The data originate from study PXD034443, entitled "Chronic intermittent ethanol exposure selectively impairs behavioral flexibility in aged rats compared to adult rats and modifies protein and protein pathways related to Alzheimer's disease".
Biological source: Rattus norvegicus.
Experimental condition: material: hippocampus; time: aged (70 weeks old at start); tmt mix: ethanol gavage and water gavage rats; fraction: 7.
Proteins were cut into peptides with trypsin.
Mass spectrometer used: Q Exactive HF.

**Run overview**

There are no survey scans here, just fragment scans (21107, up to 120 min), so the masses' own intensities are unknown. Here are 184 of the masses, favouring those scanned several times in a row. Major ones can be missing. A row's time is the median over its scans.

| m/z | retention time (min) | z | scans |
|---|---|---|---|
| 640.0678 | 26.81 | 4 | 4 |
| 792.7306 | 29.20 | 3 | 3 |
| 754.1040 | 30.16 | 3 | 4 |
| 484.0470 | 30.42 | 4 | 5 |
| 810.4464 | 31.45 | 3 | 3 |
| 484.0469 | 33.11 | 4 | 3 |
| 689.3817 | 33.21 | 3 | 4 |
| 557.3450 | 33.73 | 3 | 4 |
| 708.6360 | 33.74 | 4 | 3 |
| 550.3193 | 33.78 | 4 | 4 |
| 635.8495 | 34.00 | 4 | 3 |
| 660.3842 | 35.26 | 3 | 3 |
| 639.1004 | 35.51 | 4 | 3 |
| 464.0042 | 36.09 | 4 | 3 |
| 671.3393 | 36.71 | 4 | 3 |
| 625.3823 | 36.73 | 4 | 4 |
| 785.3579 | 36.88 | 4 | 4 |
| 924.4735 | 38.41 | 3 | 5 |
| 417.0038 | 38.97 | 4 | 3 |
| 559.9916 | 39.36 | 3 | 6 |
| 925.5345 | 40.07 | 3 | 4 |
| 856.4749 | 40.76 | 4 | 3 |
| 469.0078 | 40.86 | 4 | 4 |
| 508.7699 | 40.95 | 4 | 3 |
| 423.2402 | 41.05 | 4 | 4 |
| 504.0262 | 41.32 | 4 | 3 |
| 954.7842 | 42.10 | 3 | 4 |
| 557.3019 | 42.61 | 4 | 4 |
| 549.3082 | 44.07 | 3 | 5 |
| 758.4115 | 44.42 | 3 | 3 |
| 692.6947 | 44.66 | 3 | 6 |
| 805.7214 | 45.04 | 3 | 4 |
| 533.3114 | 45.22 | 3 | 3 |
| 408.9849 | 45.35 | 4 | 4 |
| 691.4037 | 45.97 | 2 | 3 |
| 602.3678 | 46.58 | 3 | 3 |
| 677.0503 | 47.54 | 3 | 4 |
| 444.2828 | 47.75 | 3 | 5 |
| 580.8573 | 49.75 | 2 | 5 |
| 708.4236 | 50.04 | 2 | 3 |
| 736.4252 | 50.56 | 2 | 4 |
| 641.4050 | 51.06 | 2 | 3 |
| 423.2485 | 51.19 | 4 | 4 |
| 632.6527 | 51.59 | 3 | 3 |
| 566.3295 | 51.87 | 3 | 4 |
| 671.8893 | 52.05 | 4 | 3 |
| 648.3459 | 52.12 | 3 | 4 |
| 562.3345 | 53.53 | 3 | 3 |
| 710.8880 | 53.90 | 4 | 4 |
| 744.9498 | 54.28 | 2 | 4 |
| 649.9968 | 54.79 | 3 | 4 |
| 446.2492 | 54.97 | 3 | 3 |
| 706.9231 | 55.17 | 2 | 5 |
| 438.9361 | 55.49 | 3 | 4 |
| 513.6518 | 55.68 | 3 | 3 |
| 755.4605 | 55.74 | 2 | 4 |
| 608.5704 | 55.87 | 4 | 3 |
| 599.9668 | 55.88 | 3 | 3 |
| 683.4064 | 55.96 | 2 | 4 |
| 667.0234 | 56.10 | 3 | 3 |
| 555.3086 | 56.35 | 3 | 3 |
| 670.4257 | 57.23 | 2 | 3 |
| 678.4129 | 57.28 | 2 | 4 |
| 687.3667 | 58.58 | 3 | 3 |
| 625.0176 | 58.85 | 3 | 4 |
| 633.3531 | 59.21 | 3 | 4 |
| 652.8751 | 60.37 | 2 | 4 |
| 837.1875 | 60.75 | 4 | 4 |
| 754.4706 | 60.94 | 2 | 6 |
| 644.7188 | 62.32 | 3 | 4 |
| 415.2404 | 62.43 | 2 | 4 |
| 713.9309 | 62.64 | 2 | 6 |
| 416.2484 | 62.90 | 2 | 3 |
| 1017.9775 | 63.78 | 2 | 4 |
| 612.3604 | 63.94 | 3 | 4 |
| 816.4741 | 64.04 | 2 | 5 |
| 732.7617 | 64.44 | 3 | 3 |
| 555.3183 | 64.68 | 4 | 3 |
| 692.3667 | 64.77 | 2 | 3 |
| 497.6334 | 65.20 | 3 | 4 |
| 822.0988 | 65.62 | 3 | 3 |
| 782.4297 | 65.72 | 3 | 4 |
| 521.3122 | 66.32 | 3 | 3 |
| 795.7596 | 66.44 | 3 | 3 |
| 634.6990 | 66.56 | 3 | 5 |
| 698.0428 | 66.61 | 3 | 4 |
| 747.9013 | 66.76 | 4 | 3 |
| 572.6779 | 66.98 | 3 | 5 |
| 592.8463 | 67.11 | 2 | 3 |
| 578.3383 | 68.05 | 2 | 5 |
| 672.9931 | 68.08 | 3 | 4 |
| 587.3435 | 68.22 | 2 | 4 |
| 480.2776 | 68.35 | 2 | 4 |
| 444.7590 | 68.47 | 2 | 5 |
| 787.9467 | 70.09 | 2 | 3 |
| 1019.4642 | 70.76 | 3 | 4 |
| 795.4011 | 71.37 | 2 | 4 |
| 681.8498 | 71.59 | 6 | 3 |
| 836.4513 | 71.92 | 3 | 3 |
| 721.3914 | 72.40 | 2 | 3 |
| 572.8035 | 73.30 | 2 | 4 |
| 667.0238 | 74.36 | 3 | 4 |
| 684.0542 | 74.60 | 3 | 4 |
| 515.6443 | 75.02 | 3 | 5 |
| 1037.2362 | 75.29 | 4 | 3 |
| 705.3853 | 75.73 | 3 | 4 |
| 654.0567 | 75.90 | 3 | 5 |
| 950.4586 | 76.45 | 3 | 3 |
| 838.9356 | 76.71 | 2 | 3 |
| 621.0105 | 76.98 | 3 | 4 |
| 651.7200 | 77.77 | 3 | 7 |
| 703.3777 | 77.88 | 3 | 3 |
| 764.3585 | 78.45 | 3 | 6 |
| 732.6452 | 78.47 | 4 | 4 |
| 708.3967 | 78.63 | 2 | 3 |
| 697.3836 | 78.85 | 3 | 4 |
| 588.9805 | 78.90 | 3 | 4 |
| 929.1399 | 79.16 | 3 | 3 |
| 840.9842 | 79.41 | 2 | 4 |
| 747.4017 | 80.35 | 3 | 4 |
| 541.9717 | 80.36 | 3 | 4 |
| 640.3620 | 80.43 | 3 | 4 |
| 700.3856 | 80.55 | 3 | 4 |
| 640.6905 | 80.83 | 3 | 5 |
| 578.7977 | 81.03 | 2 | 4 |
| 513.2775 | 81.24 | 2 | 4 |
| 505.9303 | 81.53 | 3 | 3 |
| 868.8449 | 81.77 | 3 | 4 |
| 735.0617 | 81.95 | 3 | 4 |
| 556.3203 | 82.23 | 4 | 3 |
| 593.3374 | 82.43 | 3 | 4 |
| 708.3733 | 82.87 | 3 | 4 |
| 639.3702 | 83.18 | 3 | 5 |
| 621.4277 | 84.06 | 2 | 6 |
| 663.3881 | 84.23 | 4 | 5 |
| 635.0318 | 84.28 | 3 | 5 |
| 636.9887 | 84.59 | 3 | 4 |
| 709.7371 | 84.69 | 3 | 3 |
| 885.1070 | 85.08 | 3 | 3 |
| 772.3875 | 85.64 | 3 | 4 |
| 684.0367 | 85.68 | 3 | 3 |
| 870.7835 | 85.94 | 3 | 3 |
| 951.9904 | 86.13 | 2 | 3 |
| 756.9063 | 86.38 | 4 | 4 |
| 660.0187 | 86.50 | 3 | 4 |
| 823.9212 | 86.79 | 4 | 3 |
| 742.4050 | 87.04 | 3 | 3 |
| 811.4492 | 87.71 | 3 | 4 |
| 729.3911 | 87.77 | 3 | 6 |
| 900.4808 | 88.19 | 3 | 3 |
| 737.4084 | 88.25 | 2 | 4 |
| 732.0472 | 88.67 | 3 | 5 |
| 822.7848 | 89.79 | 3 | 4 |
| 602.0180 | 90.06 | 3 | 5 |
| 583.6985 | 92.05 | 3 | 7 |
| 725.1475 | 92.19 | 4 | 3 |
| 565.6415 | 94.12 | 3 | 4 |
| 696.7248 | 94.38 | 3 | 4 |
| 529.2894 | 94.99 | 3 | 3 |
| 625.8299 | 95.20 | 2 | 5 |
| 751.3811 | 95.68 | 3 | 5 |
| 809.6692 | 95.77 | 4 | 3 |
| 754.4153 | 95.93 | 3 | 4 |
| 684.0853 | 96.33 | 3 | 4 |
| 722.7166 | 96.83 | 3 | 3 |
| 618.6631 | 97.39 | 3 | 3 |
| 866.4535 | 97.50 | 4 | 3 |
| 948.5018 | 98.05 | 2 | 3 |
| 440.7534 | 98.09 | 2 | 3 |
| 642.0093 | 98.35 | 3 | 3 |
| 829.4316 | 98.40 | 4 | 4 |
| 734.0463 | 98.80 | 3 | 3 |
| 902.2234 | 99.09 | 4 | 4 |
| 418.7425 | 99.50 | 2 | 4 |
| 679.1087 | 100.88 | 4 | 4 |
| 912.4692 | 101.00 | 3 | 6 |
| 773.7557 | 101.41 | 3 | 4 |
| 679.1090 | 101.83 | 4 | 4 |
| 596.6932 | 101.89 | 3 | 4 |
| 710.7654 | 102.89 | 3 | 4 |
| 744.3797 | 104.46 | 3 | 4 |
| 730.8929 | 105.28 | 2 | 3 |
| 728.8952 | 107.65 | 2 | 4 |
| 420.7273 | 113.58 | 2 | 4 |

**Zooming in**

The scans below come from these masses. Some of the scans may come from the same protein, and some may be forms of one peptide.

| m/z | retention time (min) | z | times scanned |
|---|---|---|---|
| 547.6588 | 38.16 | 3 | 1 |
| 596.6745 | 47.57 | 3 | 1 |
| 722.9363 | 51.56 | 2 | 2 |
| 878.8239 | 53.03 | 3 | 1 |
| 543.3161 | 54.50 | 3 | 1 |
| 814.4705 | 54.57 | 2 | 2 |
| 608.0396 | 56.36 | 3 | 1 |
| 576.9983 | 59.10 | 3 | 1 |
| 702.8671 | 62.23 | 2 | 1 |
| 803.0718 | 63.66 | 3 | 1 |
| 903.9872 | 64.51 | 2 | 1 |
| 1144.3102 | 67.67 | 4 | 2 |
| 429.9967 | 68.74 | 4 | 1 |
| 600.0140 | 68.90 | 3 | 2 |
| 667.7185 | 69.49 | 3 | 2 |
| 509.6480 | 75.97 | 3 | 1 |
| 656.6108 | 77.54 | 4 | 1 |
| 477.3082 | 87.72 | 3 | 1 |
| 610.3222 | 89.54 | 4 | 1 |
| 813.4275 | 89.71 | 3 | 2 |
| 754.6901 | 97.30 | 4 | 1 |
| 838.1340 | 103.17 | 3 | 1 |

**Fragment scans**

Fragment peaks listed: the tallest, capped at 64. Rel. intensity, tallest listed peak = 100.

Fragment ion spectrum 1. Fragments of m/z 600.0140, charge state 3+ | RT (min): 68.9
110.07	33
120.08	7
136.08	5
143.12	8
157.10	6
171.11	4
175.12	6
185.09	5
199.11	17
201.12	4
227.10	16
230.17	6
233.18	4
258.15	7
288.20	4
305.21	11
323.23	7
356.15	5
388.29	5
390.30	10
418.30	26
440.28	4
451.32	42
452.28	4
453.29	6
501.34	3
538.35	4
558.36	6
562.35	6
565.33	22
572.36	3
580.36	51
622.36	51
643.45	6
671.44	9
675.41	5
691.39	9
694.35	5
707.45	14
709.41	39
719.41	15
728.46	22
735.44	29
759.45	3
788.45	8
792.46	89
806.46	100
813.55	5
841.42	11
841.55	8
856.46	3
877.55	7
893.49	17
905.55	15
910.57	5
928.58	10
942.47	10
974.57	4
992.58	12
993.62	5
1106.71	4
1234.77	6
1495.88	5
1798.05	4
Peak annotations:
* 451.32 = y1 +K(tmtpro)
* 580.36 = y2 +E
* 709.41 = y3 +E
* 806.46 = y4 +P
* 893.49 = y5 +S
* 418.30 = b1 +(tmtpro)-I
* 565.33 = b2 +M(ox)
* 622.36 = b3 +G
* 735.44 = b4 +L
* 792.46 = b5 +G
* 905.55 = b6 +L
* 992.58 = b7 +S
* 562.35 = y2-H2O
* 691.39 = y3-H2O
* 788.45 = y4-H2O
* 501.34 = b2-CH4SO
* 558.36 = b3-CH4SO
* 671.44 = b4-CH4SO
* 728.46 = b5-CH4SO
* 841.55 = b6-CH4SO
* 928.58 = b7-CH4SO
* 974.57 = b7-H2O
* 390.30 = a1
* 707.45 = a4
* 877.55 = a6
* 143.12 = int GL-CO
* 157.10 = int SP-CO
* 171.11 = int GL
* 185.09 = int SP
* 199.11 = int PE-CO
* 201.12 = int LS
* 227.10 = int PE
* 258.15 = int GLS
* 356.15 = int PEE
* 305.21 = intact tag
Suggested sequence: (tmtpro)-IM(ox)GLGLSPEEK(tmtpro), 99%
Source protein: Apoptosis-inducing factor 1, mitochondrial (Aifm1, Q9JM53)

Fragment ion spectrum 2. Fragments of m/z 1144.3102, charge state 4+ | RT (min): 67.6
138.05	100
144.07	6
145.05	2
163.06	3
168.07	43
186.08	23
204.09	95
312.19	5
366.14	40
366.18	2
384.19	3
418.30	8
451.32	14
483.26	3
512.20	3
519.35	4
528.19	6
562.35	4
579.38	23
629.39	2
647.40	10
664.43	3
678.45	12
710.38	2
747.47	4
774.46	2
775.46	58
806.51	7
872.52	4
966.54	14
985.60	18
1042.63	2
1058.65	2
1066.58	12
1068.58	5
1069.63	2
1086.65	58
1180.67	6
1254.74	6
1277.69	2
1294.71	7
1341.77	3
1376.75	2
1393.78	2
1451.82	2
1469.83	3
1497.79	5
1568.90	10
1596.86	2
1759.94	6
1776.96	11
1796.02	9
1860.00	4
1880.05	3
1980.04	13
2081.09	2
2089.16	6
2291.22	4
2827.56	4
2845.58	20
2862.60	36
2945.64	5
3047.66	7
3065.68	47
Peak annotations:
* 451.32 = y1 +K(tmtpro)
* 579.38 = y2 +Q
* 678.45 = y3 +V
* 806.51 = y4 +Q
* 966.54 = y5 +C(cam)
* 1180.67 = y7 +LT
* 1294.71 = y8 +N
* 1393.78 = y9 +V
* 1776.96 = y13
* 418.30 = b1 +(tmtpro)-I
* 519.35 = b2 +T
* 647.40 = b3 +Q
* 775.46 = b4 +Q
* 872.52 = b5 +P
* 985.60 = b6 +L
* 1086.65 = b7 +T
* 1254.74 = b9 +PA
* 1341.77 = b10 +S
* 1469.83 = b11 +Q
* 1568.90 = b12 +V
* 1796.02 = b14 +NL
* 562.35 = y2-NH3
* 1277.69 = y8-NH3
* 1376.75 = y9-NH3
* 1759.94 = y13-NH3
* 1860.00 = y14-H2O
* 629.39 = b3-H2O
* 1451.82 = b11-H2O
* 1880.05 = b15-NH3
* 747.47 = a4
* 1058.65 = a7
* 138.05 = oxonium HexNAc fragment
* 144.07 = oxonium HexNAc fragment
* 168.07 = oxonium HexNAc-2H2O
* 186.08 = oxonium HexNAc-H2O
* 204.09 = oxonium HexNAc
* 366.14 = oxonium HexHexNAc
* 512.20 = oxonium HexHexNAcFuc
* 528.19 = oxonium Hex2HexNAc
* 2862.60 = Y0
* 3065.68 = Y1
* 312.19 = int PLT
* 384.19 = int PASQ
* 483.26 = int PASQV
Suggested sequence: (tmtpro)-ITQQPLTPASQVNLTC(cam)QVQK(tmtpro) with an N-glycan of about 1712 Da, composition not settled, 90%
Source protein: Tyrosine-protein phosphatase non-receptor type substrate 1 (Sirpa, P97710)

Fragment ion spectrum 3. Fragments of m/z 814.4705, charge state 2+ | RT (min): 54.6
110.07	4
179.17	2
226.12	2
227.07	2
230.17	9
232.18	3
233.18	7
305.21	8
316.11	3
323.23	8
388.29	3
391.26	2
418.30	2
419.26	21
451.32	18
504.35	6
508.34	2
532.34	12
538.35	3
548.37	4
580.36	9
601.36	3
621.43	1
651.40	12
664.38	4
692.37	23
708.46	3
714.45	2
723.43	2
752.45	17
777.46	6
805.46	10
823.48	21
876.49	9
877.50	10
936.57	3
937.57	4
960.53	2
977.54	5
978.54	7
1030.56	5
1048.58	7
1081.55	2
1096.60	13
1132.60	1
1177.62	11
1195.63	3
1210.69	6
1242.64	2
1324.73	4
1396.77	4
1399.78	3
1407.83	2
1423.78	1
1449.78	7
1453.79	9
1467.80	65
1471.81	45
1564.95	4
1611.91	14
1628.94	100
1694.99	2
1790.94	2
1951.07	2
Peak annotations:
* 451.32 = y1 +K(tmtpro)
* 580.36 = y2 +E
* 651.40 = y3 +A
* 752.45 = y4 +T
* 823.48 = y5 +A
* 936.57 = y6 +I
* 1096.60 = y7 +C(cam)
* 419.26 = b1 +(tmtpro)-N
* 532.34 = b2 +I
* 692.37 = b3 +C(cam)
* 805.46 = b4 +I
* 876.49 = b5 +A
* 977.54 = b6 +T
* 1048.58 = b7 +A
* 1177.62 = b8 +E
* 1030.56 = b7-H2O
* 391.26 = a1
* 504.35 = a2
* 664.38 = a3
* 777.46 = a4
* 305.21 = intact tag
Suggested sequence: (tmtpro)-NIC(cam)IATAEK(tmtpro), 99%
Source protein: Metabotropic glutamate receptor 3 (Grm3, P31422)

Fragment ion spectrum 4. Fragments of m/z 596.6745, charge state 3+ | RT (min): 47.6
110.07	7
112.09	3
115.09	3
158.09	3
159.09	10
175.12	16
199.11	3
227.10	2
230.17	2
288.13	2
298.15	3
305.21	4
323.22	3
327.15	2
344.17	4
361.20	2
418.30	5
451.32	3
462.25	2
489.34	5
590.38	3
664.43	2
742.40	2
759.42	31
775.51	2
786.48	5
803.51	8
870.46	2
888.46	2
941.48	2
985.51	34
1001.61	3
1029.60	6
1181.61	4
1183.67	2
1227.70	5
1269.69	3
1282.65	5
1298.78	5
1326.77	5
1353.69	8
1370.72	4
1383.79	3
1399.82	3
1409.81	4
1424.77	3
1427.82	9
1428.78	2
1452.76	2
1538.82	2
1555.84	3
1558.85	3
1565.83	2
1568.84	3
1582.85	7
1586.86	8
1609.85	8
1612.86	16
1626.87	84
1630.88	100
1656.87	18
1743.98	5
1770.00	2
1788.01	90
Peak annotations:
* 175.12 = y1 +R
* 361.20 = y2 +W
* 462.25 = y3 +T
* 759.42 = y6 +PTV
* 888.46 = y7 +E
* 985.51 = y8 +P
* 1370.72 = y12
* 418.30 = b1 +(tmtpro)-I
* 489.34 = b2 +A
* 590.38 = b3 +T
* 803.51 = b5 +GR
* 1029.60 = b7 +PE
* 1227.70 = b9 +PT
* 1326.77 = b10 +V
* 1427.82 = b11 +T
* 158.09 = y1-NH3
* 344.17 = y2-NH3
* 1181.61 = y10-NH3
* 1282.65 = y11-NH3
* 1353.69 = y12-NH3
* 786.48 = b5-NH3
* 1409.81 = b11-H2O
* 775.51 = a5
* 1001.61 = a7
* 1298.78 = a10
* 1399.82 = a11
* 1788.01 = precursor
* 112.09 = imm R-NH3
* 159.09 = imm W
* 305.21 = intact tag
Suggested sequence: (tmtpro)-IATGRPEPTVTWR, 99%
Source protein: Neurotrimin (Ntm, Q62718)

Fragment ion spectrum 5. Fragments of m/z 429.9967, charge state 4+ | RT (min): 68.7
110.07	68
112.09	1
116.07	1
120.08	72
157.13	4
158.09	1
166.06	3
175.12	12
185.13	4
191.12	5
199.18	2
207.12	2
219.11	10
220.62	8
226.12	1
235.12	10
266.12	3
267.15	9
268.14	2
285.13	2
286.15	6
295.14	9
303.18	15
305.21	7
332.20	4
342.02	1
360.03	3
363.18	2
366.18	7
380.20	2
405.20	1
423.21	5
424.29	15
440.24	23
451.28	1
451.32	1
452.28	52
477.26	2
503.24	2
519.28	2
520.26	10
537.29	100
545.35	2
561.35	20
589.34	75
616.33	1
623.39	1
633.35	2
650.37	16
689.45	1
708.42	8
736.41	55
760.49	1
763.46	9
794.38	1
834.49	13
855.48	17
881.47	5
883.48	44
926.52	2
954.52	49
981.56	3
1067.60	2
Peak annotations:
* 175.12 = y1 +R
* 303.18 = y2 +Q
* 440.24 = y3 +H
* 220.62 = y3²⁺
* 537.29 = y4 +P
* 650.37 = y5 +L
* 763.46 = y6 +L
* 834.49 = y7 +A
* 981.56 = y8 +F
* 633.35 = y10²⁺ +HF
* 452.28 = b1 +(tmtpro)-F
* 589.34 = b2 +H
* 736.41 = b3 +F
* 883.48 = b4 +F
* 954.52 = b5 +A
* 1067.60 = b6 +L
* 158.09 = y1-NH3
* 286.15 = y2-NH3
* 423.21 = y3-NH3
* 519.28 = y4-H2O
* 520.26 = y4-NH3
* 424.29 = a1
* 561.35 = a2
* 708.42 = a3
* 855.48 = a4
* 926.52 = a5
* 157.13 = int AL-CO
* 185.13 = int AL
* 191.12 = int FA-CO
* 207.12 = int PH-CO
* 219.11 = int FA
* 235.12 = int PH
* 266.12 = int HQ
* 267.15 = int FF-CO
* 285.13 = int HF
* 295.14 = int FF
* 332.20 = int FAL
* 363.18 = int PHQ
* 366.18 = int FFA
* 503.24 = int HFFA
* 110.07 = imm H
* 112.09 = imm R-NH3
* 120.08 = imm F
* 305.21 = intact tag
Suggested sequence: (tmtpro)-FHFFALLPHQR, 99%
Source protein: Protein arginine methyltransferase NDUFAF7, mitochondrial (Ndufaf7, Q5XI79)

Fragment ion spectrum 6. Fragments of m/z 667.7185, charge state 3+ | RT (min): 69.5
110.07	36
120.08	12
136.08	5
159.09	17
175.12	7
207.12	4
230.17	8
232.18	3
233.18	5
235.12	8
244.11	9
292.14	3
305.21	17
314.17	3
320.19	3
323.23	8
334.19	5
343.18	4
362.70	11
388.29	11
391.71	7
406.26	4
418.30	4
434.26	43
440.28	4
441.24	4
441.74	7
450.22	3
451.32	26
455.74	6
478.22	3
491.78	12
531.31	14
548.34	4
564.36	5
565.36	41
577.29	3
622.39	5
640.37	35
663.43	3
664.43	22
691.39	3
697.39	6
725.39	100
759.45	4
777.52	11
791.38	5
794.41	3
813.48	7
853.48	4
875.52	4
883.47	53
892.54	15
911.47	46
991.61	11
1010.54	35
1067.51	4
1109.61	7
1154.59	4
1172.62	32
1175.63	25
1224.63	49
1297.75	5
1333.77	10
Peak annotations:
* 451.32 = y1 +K(tmtpro)
* 565.36 = y2 +N
* 664.43 = y3 +V
* 777.52 = y4 +L
* 892.54 = y5 +D
* 991.61 = y6 +V
* 1333.77 = y9 +GWV
* 434.26 = b1 +(tmtpro)-E
* 531.31 = b2 +P
* 725.39 = b4 +HG
* 911.47 = b5 +W
* 1010.54 = b6 +V
* 1109.61 = b7 +V
* 1224.63 = b8 +D
* 548.34 = y2-NH3
* 875.52 = y5-NH3
* 406.26 = a1
* 640.37 = a3
* 697.39 = a4
* 883.47 = a5
* 207.12 = int PH-CO
* 235.12 = int PH
* 244.11 = int GW
* 292.14 = int PHG
* 314.17 = int VVD
* 343.18 = int GWV
* 478.22 = int PHGW
* 577.29 = int PHGWV
* 110.07 = imm H
* 159.09 = imm W
* 305.21 = intact tag
Suggested sequence: (tmtpro)-EPHGWVVDLVNK(tmtpro), 99%
Source protein: ubiquitinyl hydrolase 1 (Usp24, A0A8I6A2B7)

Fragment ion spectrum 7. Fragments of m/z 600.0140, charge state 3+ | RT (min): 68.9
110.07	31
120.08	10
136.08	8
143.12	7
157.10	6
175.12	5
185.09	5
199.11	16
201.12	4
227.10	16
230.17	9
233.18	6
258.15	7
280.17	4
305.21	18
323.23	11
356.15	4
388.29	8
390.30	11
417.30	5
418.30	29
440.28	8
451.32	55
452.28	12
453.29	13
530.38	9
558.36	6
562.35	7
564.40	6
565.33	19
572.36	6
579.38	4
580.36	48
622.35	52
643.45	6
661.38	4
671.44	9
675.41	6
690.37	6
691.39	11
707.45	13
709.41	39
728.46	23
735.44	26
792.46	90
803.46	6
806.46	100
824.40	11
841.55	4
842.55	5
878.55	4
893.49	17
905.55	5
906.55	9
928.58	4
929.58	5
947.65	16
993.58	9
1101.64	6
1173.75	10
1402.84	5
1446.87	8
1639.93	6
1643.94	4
Same precursor as scan 1 and at about the same time. The peaks in common include scan 1's b4, b5, b6, y1, y2, y3, y4 and y5.
Peak annotations:
* 451.32 = y1 +K(tmtpro)
* 580.36 = y2 +E
* 709.41 = y3 +E
* 806.46 = y4 +P
* 893.49 = y5 +S
* 418.30 = b1 +(tmtpro)-I
* 565.33 = b2 +M(ox)
* 622.35 = b3 +G
* 735.44 = b4 +L
* 792.46 = b5 +G
* 905.55 = b6 +L
* 562.35 = y2-H2O
* 691.39 = y3-H2O
* 558.36 = b3-CH4SO
* 671.44 = b4-CH4SO
* 728.46 = b5-CH4SO
* 841.55 = b6-CH4SO
* 928.58 = b7-CH4SO
* 390.30 = a1
* 707.45 = a4
* 157.10 = int SP-CO
* 185.09 = int SP
* 199.11 = int PE-CO
* 201.12 = int LS
* 227.10 = int PE
* 258.15 = int GLS
* 356.15 = int PEE
* 305.21 = intact tag
* 929.58 = b7-CH4SO isotope
Suggested sequence: (tmtpro)-IM(ox)GLGLSPEEK(tmtpro), 99%
Source protein: Apoptosis-inducing factor 1, mitochondrial (Aifm1, Q9JM53)

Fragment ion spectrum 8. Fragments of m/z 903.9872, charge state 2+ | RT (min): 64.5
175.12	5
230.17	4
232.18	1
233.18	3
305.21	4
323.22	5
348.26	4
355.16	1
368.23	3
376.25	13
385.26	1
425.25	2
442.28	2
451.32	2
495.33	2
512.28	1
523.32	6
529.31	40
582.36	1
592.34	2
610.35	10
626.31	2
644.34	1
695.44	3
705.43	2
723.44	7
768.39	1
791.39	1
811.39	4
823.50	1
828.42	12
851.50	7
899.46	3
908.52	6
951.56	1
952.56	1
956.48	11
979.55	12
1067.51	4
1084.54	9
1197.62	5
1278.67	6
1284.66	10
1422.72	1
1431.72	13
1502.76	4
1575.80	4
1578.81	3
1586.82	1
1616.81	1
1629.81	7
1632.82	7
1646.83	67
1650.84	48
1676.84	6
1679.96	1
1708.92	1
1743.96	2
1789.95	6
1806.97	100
Peak annotations:
* 175.12 = y1 +R
* 385.26 = y3 +PL
* 442.28 = y4 +G
* 529.31 = y5 +S
* 644.34 = y6 +D
* 828.42 = y8 +PS
* 899.46 = y9 +A
* 956.48 = y10 +G
* 1084.54 = y11 +Q
* 1197.62 = y12 +I
* 1284.66 = y13 +S
* 1431.72 = y14 +F
* 376.25 = b1 +(tmtpro)-A
* 523.32 = b2 +F
* 610.35 = b3 +S
* 723.44 = b4 +I
* 851.50 = b5 +Q
* 908.52 = b6 +G
* 979.55 = b7 +A
* 1278.67 = b10 +PSD
* 1422.72 = b12 +SG
* 368.23 = y3-NH3
* 425.25 = y4-NH3
* 512.28 = y5-NH3
* 811.39 = y8-NH3
* 1067.51 = y11-NH3
* 592.34 = b3-H2O
* 705.43 = b4-H2O
* 348.26 = a1
* 495.33 = a2
* 582.36 = a3
* 695.44 = a4
* 823.50 = a5
* 951.56 = a7
* 1806.97 = precursor
* 305.21 = intact tag
* 952.56 = a7 isotope
Suggested sequence: (tmtpro)-AFSIQGAPSDSGPLR, 99%
Source protein: Amphiphysin (Amph, O08838)

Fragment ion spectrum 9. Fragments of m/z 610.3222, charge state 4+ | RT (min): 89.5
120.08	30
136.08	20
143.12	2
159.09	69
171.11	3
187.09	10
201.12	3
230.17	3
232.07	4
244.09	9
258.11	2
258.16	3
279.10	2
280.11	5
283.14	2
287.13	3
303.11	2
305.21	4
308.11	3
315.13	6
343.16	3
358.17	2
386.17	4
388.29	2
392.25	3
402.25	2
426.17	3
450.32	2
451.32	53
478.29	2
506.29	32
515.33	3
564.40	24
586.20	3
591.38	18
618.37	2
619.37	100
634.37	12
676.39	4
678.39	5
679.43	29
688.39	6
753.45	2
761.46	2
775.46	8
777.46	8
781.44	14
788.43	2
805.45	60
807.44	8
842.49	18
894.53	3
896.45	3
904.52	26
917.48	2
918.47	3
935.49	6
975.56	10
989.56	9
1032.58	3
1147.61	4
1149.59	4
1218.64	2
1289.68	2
Peak annotations:
* 451.32 = y1 +K(tmtpro)
* 564.40 = y2 +I
* 679.43 = y3 +D
* 842.49 = y4 +Y
* 989.56 = y5 +F
* 1149.59 = y6 +C(cam)
* 392.25 = b1 +(tmtpro)-S
* 506.29 = b2 +N
* 619.37 = b3 +I
* 805.45 = b4 +W
* 904.52 = b5 +V
* 975.56 = b6 +A
* 1032.58 = b7 +G
* 1147.61 = b8 +D
* 1218.64 = b9 +A
* 1289.68 = b10 +A
* 788.43 = b4-NH3
* 478.29 = a2
* 591.38 = a3
* 777.46 = a4
* 143.12 = int VA-CO
* 171.11 = int VA
* 232.07 = int AC(cam)
* 244.09 = int AGD
* 258.11 = int DAA
* 279.10 = int YD
* 280.11 = int C(cam)F-CO
* 303.11 = int AAC(cam)
* 308.11 = int C(cam)F
* 315.13 = int AGDA
* 343.16 = int VAGD
* 426.17 = int FYD
* 586.20 = int C(cam)FYD
* 120.08 = imm F
* 136.08 = imm Y
* 159.09 = imm W
* 305.21 = intact tag
Suggested sequence: (tmtpro)-SNIWVAGDAAC(cam)FYDIK(tmtpro), 99%
Source protein: Apoptosis-inducing factor 1, mitochondrial (Aifm1, Q9JM53)
Probable second peptide in the scan: (tmtpro)-TVEFLQEYIINR (3+, m/z 610.34): y3 402.25, y4 515.33, b3 634.37, y5 678.39, b4 781.44, y6 807.44, b5 894.53, y7 935.49

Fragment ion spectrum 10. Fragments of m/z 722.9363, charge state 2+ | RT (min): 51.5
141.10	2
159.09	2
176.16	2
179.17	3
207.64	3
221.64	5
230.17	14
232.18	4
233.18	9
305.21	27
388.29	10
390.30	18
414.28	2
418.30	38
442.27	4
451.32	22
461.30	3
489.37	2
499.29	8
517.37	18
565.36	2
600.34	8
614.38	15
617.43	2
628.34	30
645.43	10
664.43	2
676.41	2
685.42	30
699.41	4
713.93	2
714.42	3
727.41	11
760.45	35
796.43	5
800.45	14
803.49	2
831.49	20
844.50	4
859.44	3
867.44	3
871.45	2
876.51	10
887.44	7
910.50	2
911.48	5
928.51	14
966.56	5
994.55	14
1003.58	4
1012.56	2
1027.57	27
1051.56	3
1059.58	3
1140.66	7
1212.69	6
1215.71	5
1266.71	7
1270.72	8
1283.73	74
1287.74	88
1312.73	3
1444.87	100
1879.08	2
Peak annotations:
* 451.32 = y1 +K(tmtpro)
* 614.38 = y2 +Y
* 685.42 = y3 +A
* 800.45 = y4 +D
* 928.51 = y5 +Q
* 1027.57 = y6 +V
* 418.30 = b1 +(tmtpro)-I
* 517.37 = b2 +V
* 645.43 = b3 +Q
* 760.45 = b4 +D
* 831.49 = b5 +A
* 994.55 = b6 +Y
* 910.50 = y5-H2O
* 911.48 = y5-NH3
* 390.30 = a1
* 489.37 = a2
* 617.43 = a3
* 803.49 = a5
* 966.56 = a6
* 713.93 = precursor-H2O²⁺
* 714.42 = precursor-NH3²⁺
* 1444.87 = precursor
* 305.21 = intact tag
Suggested sequence: (tmtpro)-IVQDAYK(tmtpro), 99%
Source protein: NADP-dependent malic enzyme (Me1, P13697)

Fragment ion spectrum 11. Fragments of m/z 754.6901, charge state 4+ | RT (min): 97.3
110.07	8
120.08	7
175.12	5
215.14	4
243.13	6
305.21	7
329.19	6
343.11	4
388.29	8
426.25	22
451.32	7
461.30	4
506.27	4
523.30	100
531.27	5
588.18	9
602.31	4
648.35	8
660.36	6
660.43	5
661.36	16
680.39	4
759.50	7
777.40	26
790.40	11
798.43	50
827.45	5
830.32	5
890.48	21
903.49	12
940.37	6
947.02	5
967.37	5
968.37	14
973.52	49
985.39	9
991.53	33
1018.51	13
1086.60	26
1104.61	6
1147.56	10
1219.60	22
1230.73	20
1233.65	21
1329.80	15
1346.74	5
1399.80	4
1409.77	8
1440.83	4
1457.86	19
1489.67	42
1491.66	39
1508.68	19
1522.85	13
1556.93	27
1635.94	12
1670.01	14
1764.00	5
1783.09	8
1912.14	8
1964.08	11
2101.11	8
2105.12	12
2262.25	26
Peak annotations:
* 175.12 = y1 +R
* 531.27 = y4 +PVC(cam)
* 602.31 = y5 +A
* 798.43 = y7 +PV
* 1230.73 = y8 +K(tmtpro)
* 1329.80 = y9 +V
* 1457.86 = y10 +Q
* 1556.93 = y11 +V
* 1670.01 = y12 +I
* 1783.09 = y13 +L
* 1912.14 = y14 +E
* 648.35 = b3 +(tmtpro)-EVD
* 777.40 = b4 +E
* 890.48 = b5 +L
* 991.53 = b6 +T
* 1104.61 = b7 +I
* 1233.65 = b8 +E
* 1346.74 = b9 +L
* 1440.83 = y10-NH3
* 973.52 = b6-H2O
* 1086.60 = b7-H2O
* 215.14 = int LT
* 243.13 = int EL
* 660.43 = int QVK(tmtpro)
* 759.50 = int VQVK(tmtpro)
* 305.21 = intact tag
Suggested sequence: (tmtpro)-EVDELTIELIVQVK(tmtpro)PVAPVC(cam)R, 99%
Source protein: Junctional adhesion molecule C (Jam3, Q68FQ2)

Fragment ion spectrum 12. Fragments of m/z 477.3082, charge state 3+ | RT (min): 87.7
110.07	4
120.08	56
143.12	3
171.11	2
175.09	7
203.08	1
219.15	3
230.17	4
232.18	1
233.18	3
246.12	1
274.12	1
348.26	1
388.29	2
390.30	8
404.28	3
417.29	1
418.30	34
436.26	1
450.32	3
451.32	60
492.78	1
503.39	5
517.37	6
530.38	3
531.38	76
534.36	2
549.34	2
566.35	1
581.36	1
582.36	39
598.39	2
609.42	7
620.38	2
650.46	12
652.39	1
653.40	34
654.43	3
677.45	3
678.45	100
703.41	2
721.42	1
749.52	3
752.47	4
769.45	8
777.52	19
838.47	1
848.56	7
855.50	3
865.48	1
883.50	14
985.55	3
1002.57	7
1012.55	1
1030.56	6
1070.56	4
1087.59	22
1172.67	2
Peak annotations:
* 451.32 = y1 +K(tmtpro)
* 582.36 = y2 +M
* 653.40 = y3 +A
* 752.47 = y4 +V
* 418.30 = b1 +(tmtpro)-L
* 531.38 = b2 +I
* 678.45 = b3 +F
* 777.52 = b4 +V
* 848.56 = b5 +A
* 390.30 = a1
* 503.39 = a2
* 650.46 = a3
* 749.52 = a4
* 143.12 = int VA-CO
* 171.11 = int VA
* 175.09 = int AM-CO
* 203.08 = int AM
* 120.08 = imm F
Suggested sequence: (tmtpro)-LIFVAMK(tmtpro), 99%
Source protein: Trimeric intracellular cation channel type A (Tmem38a, A6ZIQ8)

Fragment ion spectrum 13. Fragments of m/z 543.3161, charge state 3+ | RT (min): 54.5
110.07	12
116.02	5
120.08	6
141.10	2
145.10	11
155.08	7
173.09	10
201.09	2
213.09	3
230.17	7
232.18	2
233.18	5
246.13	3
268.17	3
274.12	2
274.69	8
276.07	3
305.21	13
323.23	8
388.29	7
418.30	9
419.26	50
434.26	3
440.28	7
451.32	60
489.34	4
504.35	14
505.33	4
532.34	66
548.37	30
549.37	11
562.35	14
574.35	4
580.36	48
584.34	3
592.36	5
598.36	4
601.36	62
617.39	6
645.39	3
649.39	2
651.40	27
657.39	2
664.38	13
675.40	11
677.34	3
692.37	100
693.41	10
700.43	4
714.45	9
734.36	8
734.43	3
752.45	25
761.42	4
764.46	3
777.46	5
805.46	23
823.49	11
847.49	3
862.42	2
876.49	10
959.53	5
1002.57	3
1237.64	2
Same neutral mass as scan 3, at another charge and at about the same time. The peaks in common include that scan's b3, b4, b5, y1, y2, y3, y4 and y5.
Peak annotations:
* 451.32 = y1 +K(tmtpro)
* 580.36 = y2 +E
* 651.40 = y3 +A
* 752.45 = y4 +T
* 823.49 = y5 +A
* 419.26 = b1 +(tmtpro)-N
* 532.34 = b2 +I
* 692.37 = b3 +C(cam)
* 805.46 = b4 +I
* 876.49 = b5 +A
* 562.35 = y2-H2O
* 734.43 = y4-H2O
* 959.53 = b6-H2O
* 504.35 = a2
* 664.38 = a3
* 777.46 = a4
* 145.10 = int AT-CO
* 155.08 = int AT-H2O
* 173.09 = int AT
* 201.09 = int AE
* 246.13 = int IC(cam)-CO
* 274.12 = int IC(cam)
* 305.21 = intact tag
Suggested sequence: (tmtpro)-NIC(cam)IATAEK(tmtpro), 99%
Source protein: Metabotropic glutamate receptor 3 (Grm3, P31422)

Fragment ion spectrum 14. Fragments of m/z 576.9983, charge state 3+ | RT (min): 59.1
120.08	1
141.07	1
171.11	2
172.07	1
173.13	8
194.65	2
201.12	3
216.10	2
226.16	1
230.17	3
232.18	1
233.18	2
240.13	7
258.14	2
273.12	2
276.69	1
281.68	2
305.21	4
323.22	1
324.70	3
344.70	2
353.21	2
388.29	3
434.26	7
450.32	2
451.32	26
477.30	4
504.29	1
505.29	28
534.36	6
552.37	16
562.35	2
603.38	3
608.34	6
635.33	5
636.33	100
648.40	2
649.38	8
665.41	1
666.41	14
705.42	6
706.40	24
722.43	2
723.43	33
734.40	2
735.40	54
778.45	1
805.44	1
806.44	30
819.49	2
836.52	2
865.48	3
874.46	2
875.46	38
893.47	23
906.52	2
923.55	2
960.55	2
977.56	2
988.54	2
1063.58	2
Peak annotations:
* 451.32 = y1 +K(tmtpro)
* 552.37 = y2 +T
* 276.69 = y2²⁺
* 666.41 = y3 +N
* 723.43 = y4 +G
* 836.52 = y5 +L
* 923.55 = y6 +S
* 434.26 = b1 +(tmtpro)-E
* 505.29 = b2 +A
* 636.33 = b3 +M
* 735.40 = b4 +V
* 806.44 = b5 +A
* 893.47 = b6 +S
* 1063.58 = b8 +LG
* 534.36 = y2-H2O
* 648.40 = y3-H2O
* 649.38 = y3-NH3
* 324.70 = y3-H2O²⁺
* 705.42 = y4-H2O
* 706.40 = y4-NH3
* 353.21 = y4-H2O²⁺
* 819.49 = y5-NH3
* 906.52 = y6-NH3
* 977.56 = y7-NH3
* 875.46 = b6-H2O
* 988.54 = b7-H2O
* 477.30 = a2
* 608.34 = a3
* 778.45 = a5
* 865.48 = a6
* 171.11 = int VA
* 172.07 = int GN
* 173.13 = int SL-CO
* 201.12 = int SL
* 216.10 = int NT
* 240.13 = int VAS-H2O
* 258.14 = int VAS
* 273.12 = int GNT
* 305.21 = intact tag
Suggested sequence: (tmtpro)-EAMVASLGNTK(tmtpro), 99%
Source protein: Adenylate kinase 5 (Ak5, A0A8I6GL77)

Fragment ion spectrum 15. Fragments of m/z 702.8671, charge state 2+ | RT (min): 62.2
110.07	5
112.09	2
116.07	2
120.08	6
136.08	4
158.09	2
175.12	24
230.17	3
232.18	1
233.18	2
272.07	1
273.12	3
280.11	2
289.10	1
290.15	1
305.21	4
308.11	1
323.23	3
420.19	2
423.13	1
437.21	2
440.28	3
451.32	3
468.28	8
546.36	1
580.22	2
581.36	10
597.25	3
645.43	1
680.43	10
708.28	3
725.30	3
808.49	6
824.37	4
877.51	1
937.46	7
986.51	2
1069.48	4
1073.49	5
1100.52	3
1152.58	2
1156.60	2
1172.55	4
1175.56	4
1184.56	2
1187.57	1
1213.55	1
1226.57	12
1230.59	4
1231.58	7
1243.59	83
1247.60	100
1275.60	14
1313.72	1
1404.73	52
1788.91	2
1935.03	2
Peak annotations:
* 175.12 = y1 +R
* 290.15 = y2 +D
* 437.21 = y3 +F
* 597.25 = y4 +C(cam)
* 725.30 = y5 +Q
* 824.37 = y6 +V
* 937.46 = y7 +L
* 468.28 = b1 +(tmtpro)-Y
* 581.36 = b2 +L
* 680.43 = b3 +V
* 808.49 = b4 +Q
* 158.09 = y1-NH3
* 273.12 = y2-NH3
* 420.19 = y3-NH3
* 580.22 = y4-NH3
* 708.28 = y5-NH3
* 440.28 = a1
* 1404.73 = precursor
* 423.13 = int C(cam)FD
* 112.09 = imm R-NH3
* 120.08 = imm F
* 136.08 = imm Y
* 305.21 = intact tag
Suggested sequence: (tmtpro)-YLVQC(cam)FDR, 99%
Source protein: Guanine nucleotide-binding protein subunit alpha-12 (Gna12, Q63210)

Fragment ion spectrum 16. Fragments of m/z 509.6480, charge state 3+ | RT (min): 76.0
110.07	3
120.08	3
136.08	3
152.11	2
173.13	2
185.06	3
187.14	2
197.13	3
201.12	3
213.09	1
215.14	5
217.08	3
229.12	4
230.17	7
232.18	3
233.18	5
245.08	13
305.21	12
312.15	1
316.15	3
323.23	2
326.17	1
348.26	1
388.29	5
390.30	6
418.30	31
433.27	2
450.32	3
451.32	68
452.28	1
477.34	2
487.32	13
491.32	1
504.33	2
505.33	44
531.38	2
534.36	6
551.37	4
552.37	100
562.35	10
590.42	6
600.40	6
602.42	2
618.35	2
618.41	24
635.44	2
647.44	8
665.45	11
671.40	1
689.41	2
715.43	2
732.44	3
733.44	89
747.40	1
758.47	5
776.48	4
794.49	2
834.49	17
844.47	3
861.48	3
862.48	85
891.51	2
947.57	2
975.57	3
Peak annotations:
* 451.32 = y1 +K(tmtpro)
* 552.37 = y2 +T
* 665.45 = y3 +L
* 794.49 = y4 +E
* 418.30 = b1 +(tmtpro)-L
* 505.33 = b2 +S
* 618.41 = b3 +L
* 733.44 = b4 +D
* 862.48 = b5 +E
* 975.57 = b6 +L
* 534.36 = y2-H2O
* 647.44 = y3-H2O
* 776.48 = y4-H2O
* 891.51 = y5-H2O
* 487.32 = b2-H2O
* 600.40 = b3-H2O
* 715.43 = b4-H2O
* 844.47 = b5-H2O
* 390.30 = a1
* 477.34 = a2
* 590.42 = a3
* 834.49 = a5
* 947.57 = a6
* 173.13 = int SL-CO
* 187.14 = int LT-CO
* 197.13 = int LT-H2O
* 201.12 = int SL
* 215.14 = int LT
* 217.08 = int DE-CO
* 229.12 = int LD
* 245.08 = int DE
* 316.15 = int SLD
* 305.21 = intact tag
Suggested sequence: (tmtpro)-LSLDELTK(tmtpro), 99%
Source protein: ubiquitinyl hydrolase 1 (Usp24, A0A8I6A2B7)

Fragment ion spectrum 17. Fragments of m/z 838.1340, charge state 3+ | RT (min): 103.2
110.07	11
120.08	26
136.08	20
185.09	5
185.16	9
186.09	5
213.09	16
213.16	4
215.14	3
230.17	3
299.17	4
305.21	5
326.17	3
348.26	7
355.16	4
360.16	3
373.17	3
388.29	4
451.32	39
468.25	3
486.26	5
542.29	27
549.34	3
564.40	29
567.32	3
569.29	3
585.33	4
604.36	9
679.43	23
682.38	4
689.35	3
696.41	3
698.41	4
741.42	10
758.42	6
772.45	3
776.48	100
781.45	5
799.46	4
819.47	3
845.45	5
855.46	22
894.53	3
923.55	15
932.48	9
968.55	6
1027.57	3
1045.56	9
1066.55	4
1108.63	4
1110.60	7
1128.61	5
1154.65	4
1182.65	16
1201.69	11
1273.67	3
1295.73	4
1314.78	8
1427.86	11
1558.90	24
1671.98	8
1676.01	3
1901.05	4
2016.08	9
Peak annotations:
* 451.32 = y1 +K(tmtpro)
* 564.40 = y2 +I
* 679.43 = y3 +D
* 776.48 = y4 +P
* 923.55 = y5 +F
* 1108.63 = y7 +GQ
* 213.16 = b2 +LV
* 585.33 = b6
* 698.41 = b7 +L
* 799.46 = b8 +T
* 1027.57 = b10 +LD
* 1128.61 = b11 +T
* 567.32 = b6-H2O
* 781.45 = b8-H2O
* 894.53 = b9-H2O
* 1110.60 = b11-H2O
* 1273.67 = b12-H2O
* 185.16 = a2
* 185.09 = int PD-CO
* 186.09 = int GQ
* 213.09 = int PD
* 215.14 = int LT
* 299.17 = int LGQ
* 326.17 = int PDI
* 360.16 = int FPD
* 373.17 = int DGSL
* 120.08 = imm F
* 136.08 = imm Y
* 305.21 = intact tag
Suggested sequence: LVDGSLLTLDTYLGQFPDIK(tmtpro), 99%
Source protein: Amphiphysin (Amph, O08838)

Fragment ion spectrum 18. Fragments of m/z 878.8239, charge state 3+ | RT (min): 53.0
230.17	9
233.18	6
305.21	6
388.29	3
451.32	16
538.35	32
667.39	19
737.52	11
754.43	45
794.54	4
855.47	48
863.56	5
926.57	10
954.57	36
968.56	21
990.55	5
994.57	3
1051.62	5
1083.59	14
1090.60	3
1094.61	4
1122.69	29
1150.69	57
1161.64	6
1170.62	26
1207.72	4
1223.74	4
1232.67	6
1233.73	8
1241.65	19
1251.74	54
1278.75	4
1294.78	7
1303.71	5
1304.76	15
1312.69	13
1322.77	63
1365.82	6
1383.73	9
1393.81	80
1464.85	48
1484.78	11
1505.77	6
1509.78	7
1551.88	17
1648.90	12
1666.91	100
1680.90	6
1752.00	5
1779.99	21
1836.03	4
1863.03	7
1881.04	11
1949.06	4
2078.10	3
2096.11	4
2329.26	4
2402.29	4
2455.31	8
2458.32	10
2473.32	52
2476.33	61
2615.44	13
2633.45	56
Peak annotations:
* 451.32 = y1 +K(tmtpro)
* 538.35 = y2 +S
* 667.39 = y3 +E
* 754.43 = y4 +S
* 855.47 = y5 +T
* 968.56 = y6 +L
* 1083.59 = y7 +D
* 1170.62 = y8 +S
* 1241.65 = y9 +A
* 1312.69 = y10 +A
* 1383.73 = y11 +A
* 1484.78 = y12 +T
* 1680.90 = y14 +PV
* 737.52 = b1 +(tmtpro)-K(tmtpro)
* 794.54 = b2 +G
* 954.57 = b3 +C(cam)
* 1051.62 = b4 +P
* 1150.69 = b5 +V
* 1251.74 = b6 +T
* 1322.77 = b7 +A
* 1393.81 = b8 +A
* 1464.85 = b9 +A
* 1551.88 = b10 +S
* 1666.91 = b11 +D
* 1779.99 = b12 +L
* 1881.04 = b13 +T
* 1233.73 = b6-H2O
* 1304.76 = b7-H2O
* 1648.90 = b11-H2O
* 1863.03 = b13-H2O
* 926.57 = a3
* 1122.69 = a5
* 1223.74 = a6
* 1294.78 = a7
* 1365.82 = a8
* 1752.00 = a12
* 305.21 = intact tag
Suggested sequence: (tmtpro)-K(tmtpro)GC(cam)PVTAAASDLTSESK(tmtpro), 99%
Source protein: Holocytochrome c-type synthase (Hccs, D3ZL85)

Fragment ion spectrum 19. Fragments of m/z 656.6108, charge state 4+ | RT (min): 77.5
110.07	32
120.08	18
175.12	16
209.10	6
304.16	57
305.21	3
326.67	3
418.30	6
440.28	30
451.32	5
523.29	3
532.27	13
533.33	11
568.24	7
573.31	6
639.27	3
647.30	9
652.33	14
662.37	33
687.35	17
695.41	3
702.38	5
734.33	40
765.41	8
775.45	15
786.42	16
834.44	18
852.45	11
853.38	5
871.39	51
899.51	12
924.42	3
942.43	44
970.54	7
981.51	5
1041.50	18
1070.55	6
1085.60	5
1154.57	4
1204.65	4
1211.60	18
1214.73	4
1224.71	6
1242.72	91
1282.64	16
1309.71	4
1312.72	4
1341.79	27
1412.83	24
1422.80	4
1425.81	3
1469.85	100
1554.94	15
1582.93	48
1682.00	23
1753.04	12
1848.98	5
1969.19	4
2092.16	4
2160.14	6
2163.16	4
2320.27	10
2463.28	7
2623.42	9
Peak annotations: none
Suggested sequence: not identified

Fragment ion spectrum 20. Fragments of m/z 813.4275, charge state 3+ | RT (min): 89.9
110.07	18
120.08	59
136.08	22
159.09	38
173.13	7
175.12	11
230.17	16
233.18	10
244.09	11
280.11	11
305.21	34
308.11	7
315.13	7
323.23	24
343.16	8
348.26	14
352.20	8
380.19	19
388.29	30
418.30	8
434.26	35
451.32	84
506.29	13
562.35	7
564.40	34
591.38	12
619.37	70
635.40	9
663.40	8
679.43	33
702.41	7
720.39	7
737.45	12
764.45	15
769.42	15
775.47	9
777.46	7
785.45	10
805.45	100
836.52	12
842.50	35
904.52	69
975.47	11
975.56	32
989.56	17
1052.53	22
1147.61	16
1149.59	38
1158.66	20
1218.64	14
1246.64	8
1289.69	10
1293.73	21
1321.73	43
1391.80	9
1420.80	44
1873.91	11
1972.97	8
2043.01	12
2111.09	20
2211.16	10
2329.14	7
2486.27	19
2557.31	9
Same neutral mass as scan 9, in a different charge state and at about the same time. Recurring here: scan 9's b9, b10, y1, y2, y3, y4, y5 and y6.
Peak annotations:
* 451.32 = y1 +K(tmtpro)
* 564.40 = y2 +I
* 679.43 = y3 +D
* 842.50 = y4 +Y
* 989.56 = y5 +F
* 1149.59 = y6 +C(cam)
* 506.29 = b2 +(tmtpro)-SN
* 619.37 = b3 +I
* 805.45 = b4 +W
* 904.52 = b5 +V
* 975.56 = b6 +A
* 1147.61 = b8 +GD
* 1218.64 = b9 +A
* 1289.69 = b10 +A
* 591.38 = a3
* 777.46 = a4
* 244.09 = int AGD
* 280.11 = int C(cam)F-CO
* 308.11 = int C(cam)F
* 315.13 = int AGDA
* 343.16 = int VAGD
* 120.08 = imm F
* 136.08 = imm Y
* 159.09 = imm W
* 305.21 = intact tag
Suggested sequence: (tmtpro)-SNIWVAGDAAC(cam)FYDIK(tmtpro), 99%
Source protein: Apoptosis-inducing factor 1, mitochondrial (Aifm1, Q9JM53)

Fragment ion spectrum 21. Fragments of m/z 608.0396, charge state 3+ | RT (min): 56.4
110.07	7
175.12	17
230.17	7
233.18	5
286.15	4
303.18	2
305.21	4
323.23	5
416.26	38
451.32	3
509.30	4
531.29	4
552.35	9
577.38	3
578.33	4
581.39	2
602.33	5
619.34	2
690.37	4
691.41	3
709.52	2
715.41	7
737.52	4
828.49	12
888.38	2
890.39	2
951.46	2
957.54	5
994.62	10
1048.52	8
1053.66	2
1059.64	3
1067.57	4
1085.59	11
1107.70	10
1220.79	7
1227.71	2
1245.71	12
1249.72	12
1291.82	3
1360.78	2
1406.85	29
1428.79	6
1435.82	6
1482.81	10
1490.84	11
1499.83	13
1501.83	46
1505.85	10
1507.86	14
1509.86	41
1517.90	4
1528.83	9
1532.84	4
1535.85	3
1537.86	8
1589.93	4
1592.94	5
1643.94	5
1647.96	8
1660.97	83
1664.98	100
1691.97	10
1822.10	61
Peak annotations:
* 175.12 = y1 +R
* 303.18 = y2 +Q
* 416.26 = y3 +I
* 531.29 = y4 +D
* 602.33 = y5 +A
* 715.41 = y6 +L
* 828.49 = y7 +L
* 957.54 = y8 +E
* 1085.59 = y9 +Q
* 737.52 = b1 +(tmtpro)-K(tmtpro)
* 994.62 = b3 +QE
* 1107.70 = b4 +L
* 1220.79 = b5 +L
* 1291.82 = b6 +A
* 1406.85 = b7 +D
* 286.15 = y2-NH3
* 709.52 = a1
* 1822.10 = precursor
* 305.21 = intact tag
Suggested sequence: (tmtpro)-K(tmtpro)QELLADIQR, 99%
Source protein: Cytohesin-1 (Cyth1, P97694)

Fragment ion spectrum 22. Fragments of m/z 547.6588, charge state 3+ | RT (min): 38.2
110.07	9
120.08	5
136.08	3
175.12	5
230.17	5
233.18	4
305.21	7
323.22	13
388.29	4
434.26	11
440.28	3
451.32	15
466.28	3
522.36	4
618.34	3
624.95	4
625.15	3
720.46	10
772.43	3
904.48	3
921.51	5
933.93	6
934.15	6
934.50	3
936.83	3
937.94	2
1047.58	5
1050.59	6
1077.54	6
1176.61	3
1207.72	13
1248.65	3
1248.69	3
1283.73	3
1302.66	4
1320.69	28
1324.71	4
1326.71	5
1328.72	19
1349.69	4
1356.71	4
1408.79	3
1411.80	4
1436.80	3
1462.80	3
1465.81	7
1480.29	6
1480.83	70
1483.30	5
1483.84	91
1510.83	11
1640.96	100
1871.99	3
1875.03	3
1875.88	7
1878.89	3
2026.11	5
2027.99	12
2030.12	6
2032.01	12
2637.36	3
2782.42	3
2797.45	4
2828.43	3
Peak annotations:
* 451.32 = y1 +K(tmtpro)
* 522.36 = y2 +A
* 720.46 = y4 +PT
* 1207.72 = y8
* 434.26 = b1 +(tmtpro)-E
* 618.34 = b3 +PS
* 921.51 = b5 +FR
* 904.48 = b5-NH3
* 1640.96 = precursor
* 120.08 = imm F
* 305.21 = intact tag
Suggested sequence: (tmtpro)-EPSFRPTAK(tmtpro), 90%
Source protein: Serine/threonine-protein kinase 24 (Stk24, B0LT89)

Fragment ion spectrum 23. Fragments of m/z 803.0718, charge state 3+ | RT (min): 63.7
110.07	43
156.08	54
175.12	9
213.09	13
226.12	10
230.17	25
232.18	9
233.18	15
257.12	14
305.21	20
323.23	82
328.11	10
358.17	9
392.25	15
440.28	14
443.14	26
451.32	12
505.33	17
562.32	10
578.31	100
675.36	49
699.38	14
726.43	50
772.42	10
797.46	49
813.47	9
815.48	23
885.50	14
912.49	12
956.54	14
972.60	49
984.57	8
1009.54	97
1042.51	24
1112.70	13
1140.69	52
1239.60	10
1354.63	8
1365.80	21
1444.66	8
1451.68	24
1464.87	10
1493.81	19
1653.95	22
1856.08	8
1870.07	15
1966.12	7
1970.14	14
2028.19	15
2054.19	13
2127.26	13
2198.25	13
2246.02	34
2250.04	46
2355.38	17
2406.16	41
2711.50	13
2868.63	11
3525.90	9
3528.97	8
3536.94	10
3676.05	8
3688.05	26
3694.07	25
Peak annotations:
* 175.12 = y1 +R
* 726.43 = y7
* 797.46 = y8 +A
* 912.49 = y9 +D
* 1009.54 = y10 +P
* 1239.60 = y12 +DD
* 1354.63 = y13 +D
* 1451.68 = y14 +P
* 578.31 = b3 +(tmtpro)-ASD
* 675.36 = b4 +P
* 772.42 = b5 +P
* 885.50 = b6 +L
* 956.54 = b7 +A
* 328.11 = int PDD
* 443.14 = int PDDD
* 305.21 = intact tag
Suggested sequence: (tmtpro)-ASDPPLAPDDDPDAPAAQLAR, 98%
Source protein: ProSAAS (Pcsk1n, Q9QXU9)

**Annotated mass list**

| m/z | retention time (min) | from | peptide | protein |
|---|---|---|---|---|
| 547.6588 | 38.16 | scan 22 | (tmtpro)-EPSFRPTAK(tmtpro) | Stk24 |
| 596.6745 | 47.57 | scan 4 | (tmtpro)-IATGRPEPTVTWR | Ntm |
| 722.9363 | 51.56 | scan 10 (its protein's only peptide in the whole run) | (tmtpro)-IVQDAYK(tmtpro) | Me1 (rests on one peptide) |
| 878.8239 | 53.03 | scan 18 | (tmtpro)-K(tmtpro)GC(cam)PVTAAASDLTSESK(tmtpro) | Hccs |
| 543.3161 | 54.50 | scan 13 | (tmtpro)-NIC(cam)IATAEK(tmtpro) | Grm3 |
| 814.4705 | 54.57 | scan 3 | (tmtpro)-NIC(cam)IATAEK(tmtpro) | Grm3 |
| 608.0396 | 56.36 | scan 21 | (tmtpro)-K(tmtpro)QELLADIQR | Cyth1 |
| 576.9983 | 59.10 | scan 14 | (tmtpro)-EAMVASLGNTK(tmtpro) | Ak5 |
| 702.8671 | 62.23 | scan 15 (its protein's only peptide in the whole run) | (tmtpro)-YLVQC(cam)FDR | Gna12 (rests on one peptide) |
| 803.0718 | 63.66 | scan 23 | (tmtpro)-ASDPPLAPDDDPDAPAAQLAR | Pcsk1n |
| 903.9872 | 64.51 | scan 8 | (tmtpro)-AFSIQGAPSDSGPLR | Amph |
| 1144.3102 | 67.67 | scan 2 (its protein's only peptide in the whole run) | (tmtpro)-ITQQPLTPASQVNLTC(cam)QVQK(tmtpro) with an N-glycan of about 1712 Da, composition not settled | Sirpa (rests on one peptide) |
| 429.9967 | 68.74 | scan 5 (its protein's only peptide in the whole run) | (tmtpro)-FHFFALLPHQR | Ndufaf7 (rests on one peptide) |
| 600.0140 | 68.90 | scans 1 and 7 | (tmtpro)-IM(ox)GLGLSPEEK(tmtpro) | Aifm1 |
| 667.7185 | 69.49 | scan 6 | (tmtpro)-EPHGWVVDLVNK(tmtpro) | Usp24 |
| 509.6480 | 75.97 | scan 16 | (tmtpro)-LSLDELTK(tmtpro) | Usp24 |
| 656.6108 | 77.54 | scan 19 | unassigned | - |
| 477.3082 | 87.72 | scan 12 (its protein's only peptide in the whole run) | (tmtpro)-LIFVAMK(tmtpro) | Tmem38a (rests on one peptide) |
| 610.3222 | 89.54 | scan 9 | (tmtpro)-SNIWVAGDAAC(cam)FYDIK(tmtpro) | Aifm1 |
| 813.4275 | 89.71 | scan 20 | (tmtpro)-SNIWVAGDAAC(cam)FYDIK(tmtpro) | Aifm1 |
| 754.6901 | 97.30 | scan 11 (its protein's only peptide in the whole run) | (tmtpro)-EVDELTIELIVQVK(tmtpro)PVAPVC(cam)R | Jam3 (rests on one peptide) |
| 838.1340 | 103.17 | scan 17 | LVDGSLLTLDTYLGQFPDIK(tmtpro) | Amph |

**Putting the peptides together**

- Scans 1, 7, 9 and 20: 2 peptides of Apoptosis-inducing factor 1, mitochondrial (Aifm1, Q9JM53). These scans cover residues 98-108 and 430-445 of its 612 residues.
- Scans 6 and 16: 2 peptides of ubiquitinyl hydrolase 1 (Usp24, A0A8I6A2B7). These scans cover residues 273-284 and 467-474 of its 2637 residues.
- Scans 8 and 17: 2 peptides of Amphiphysin (Amph, O08838). These scans cover residues 113-132 and 242-256 of its 683 residues.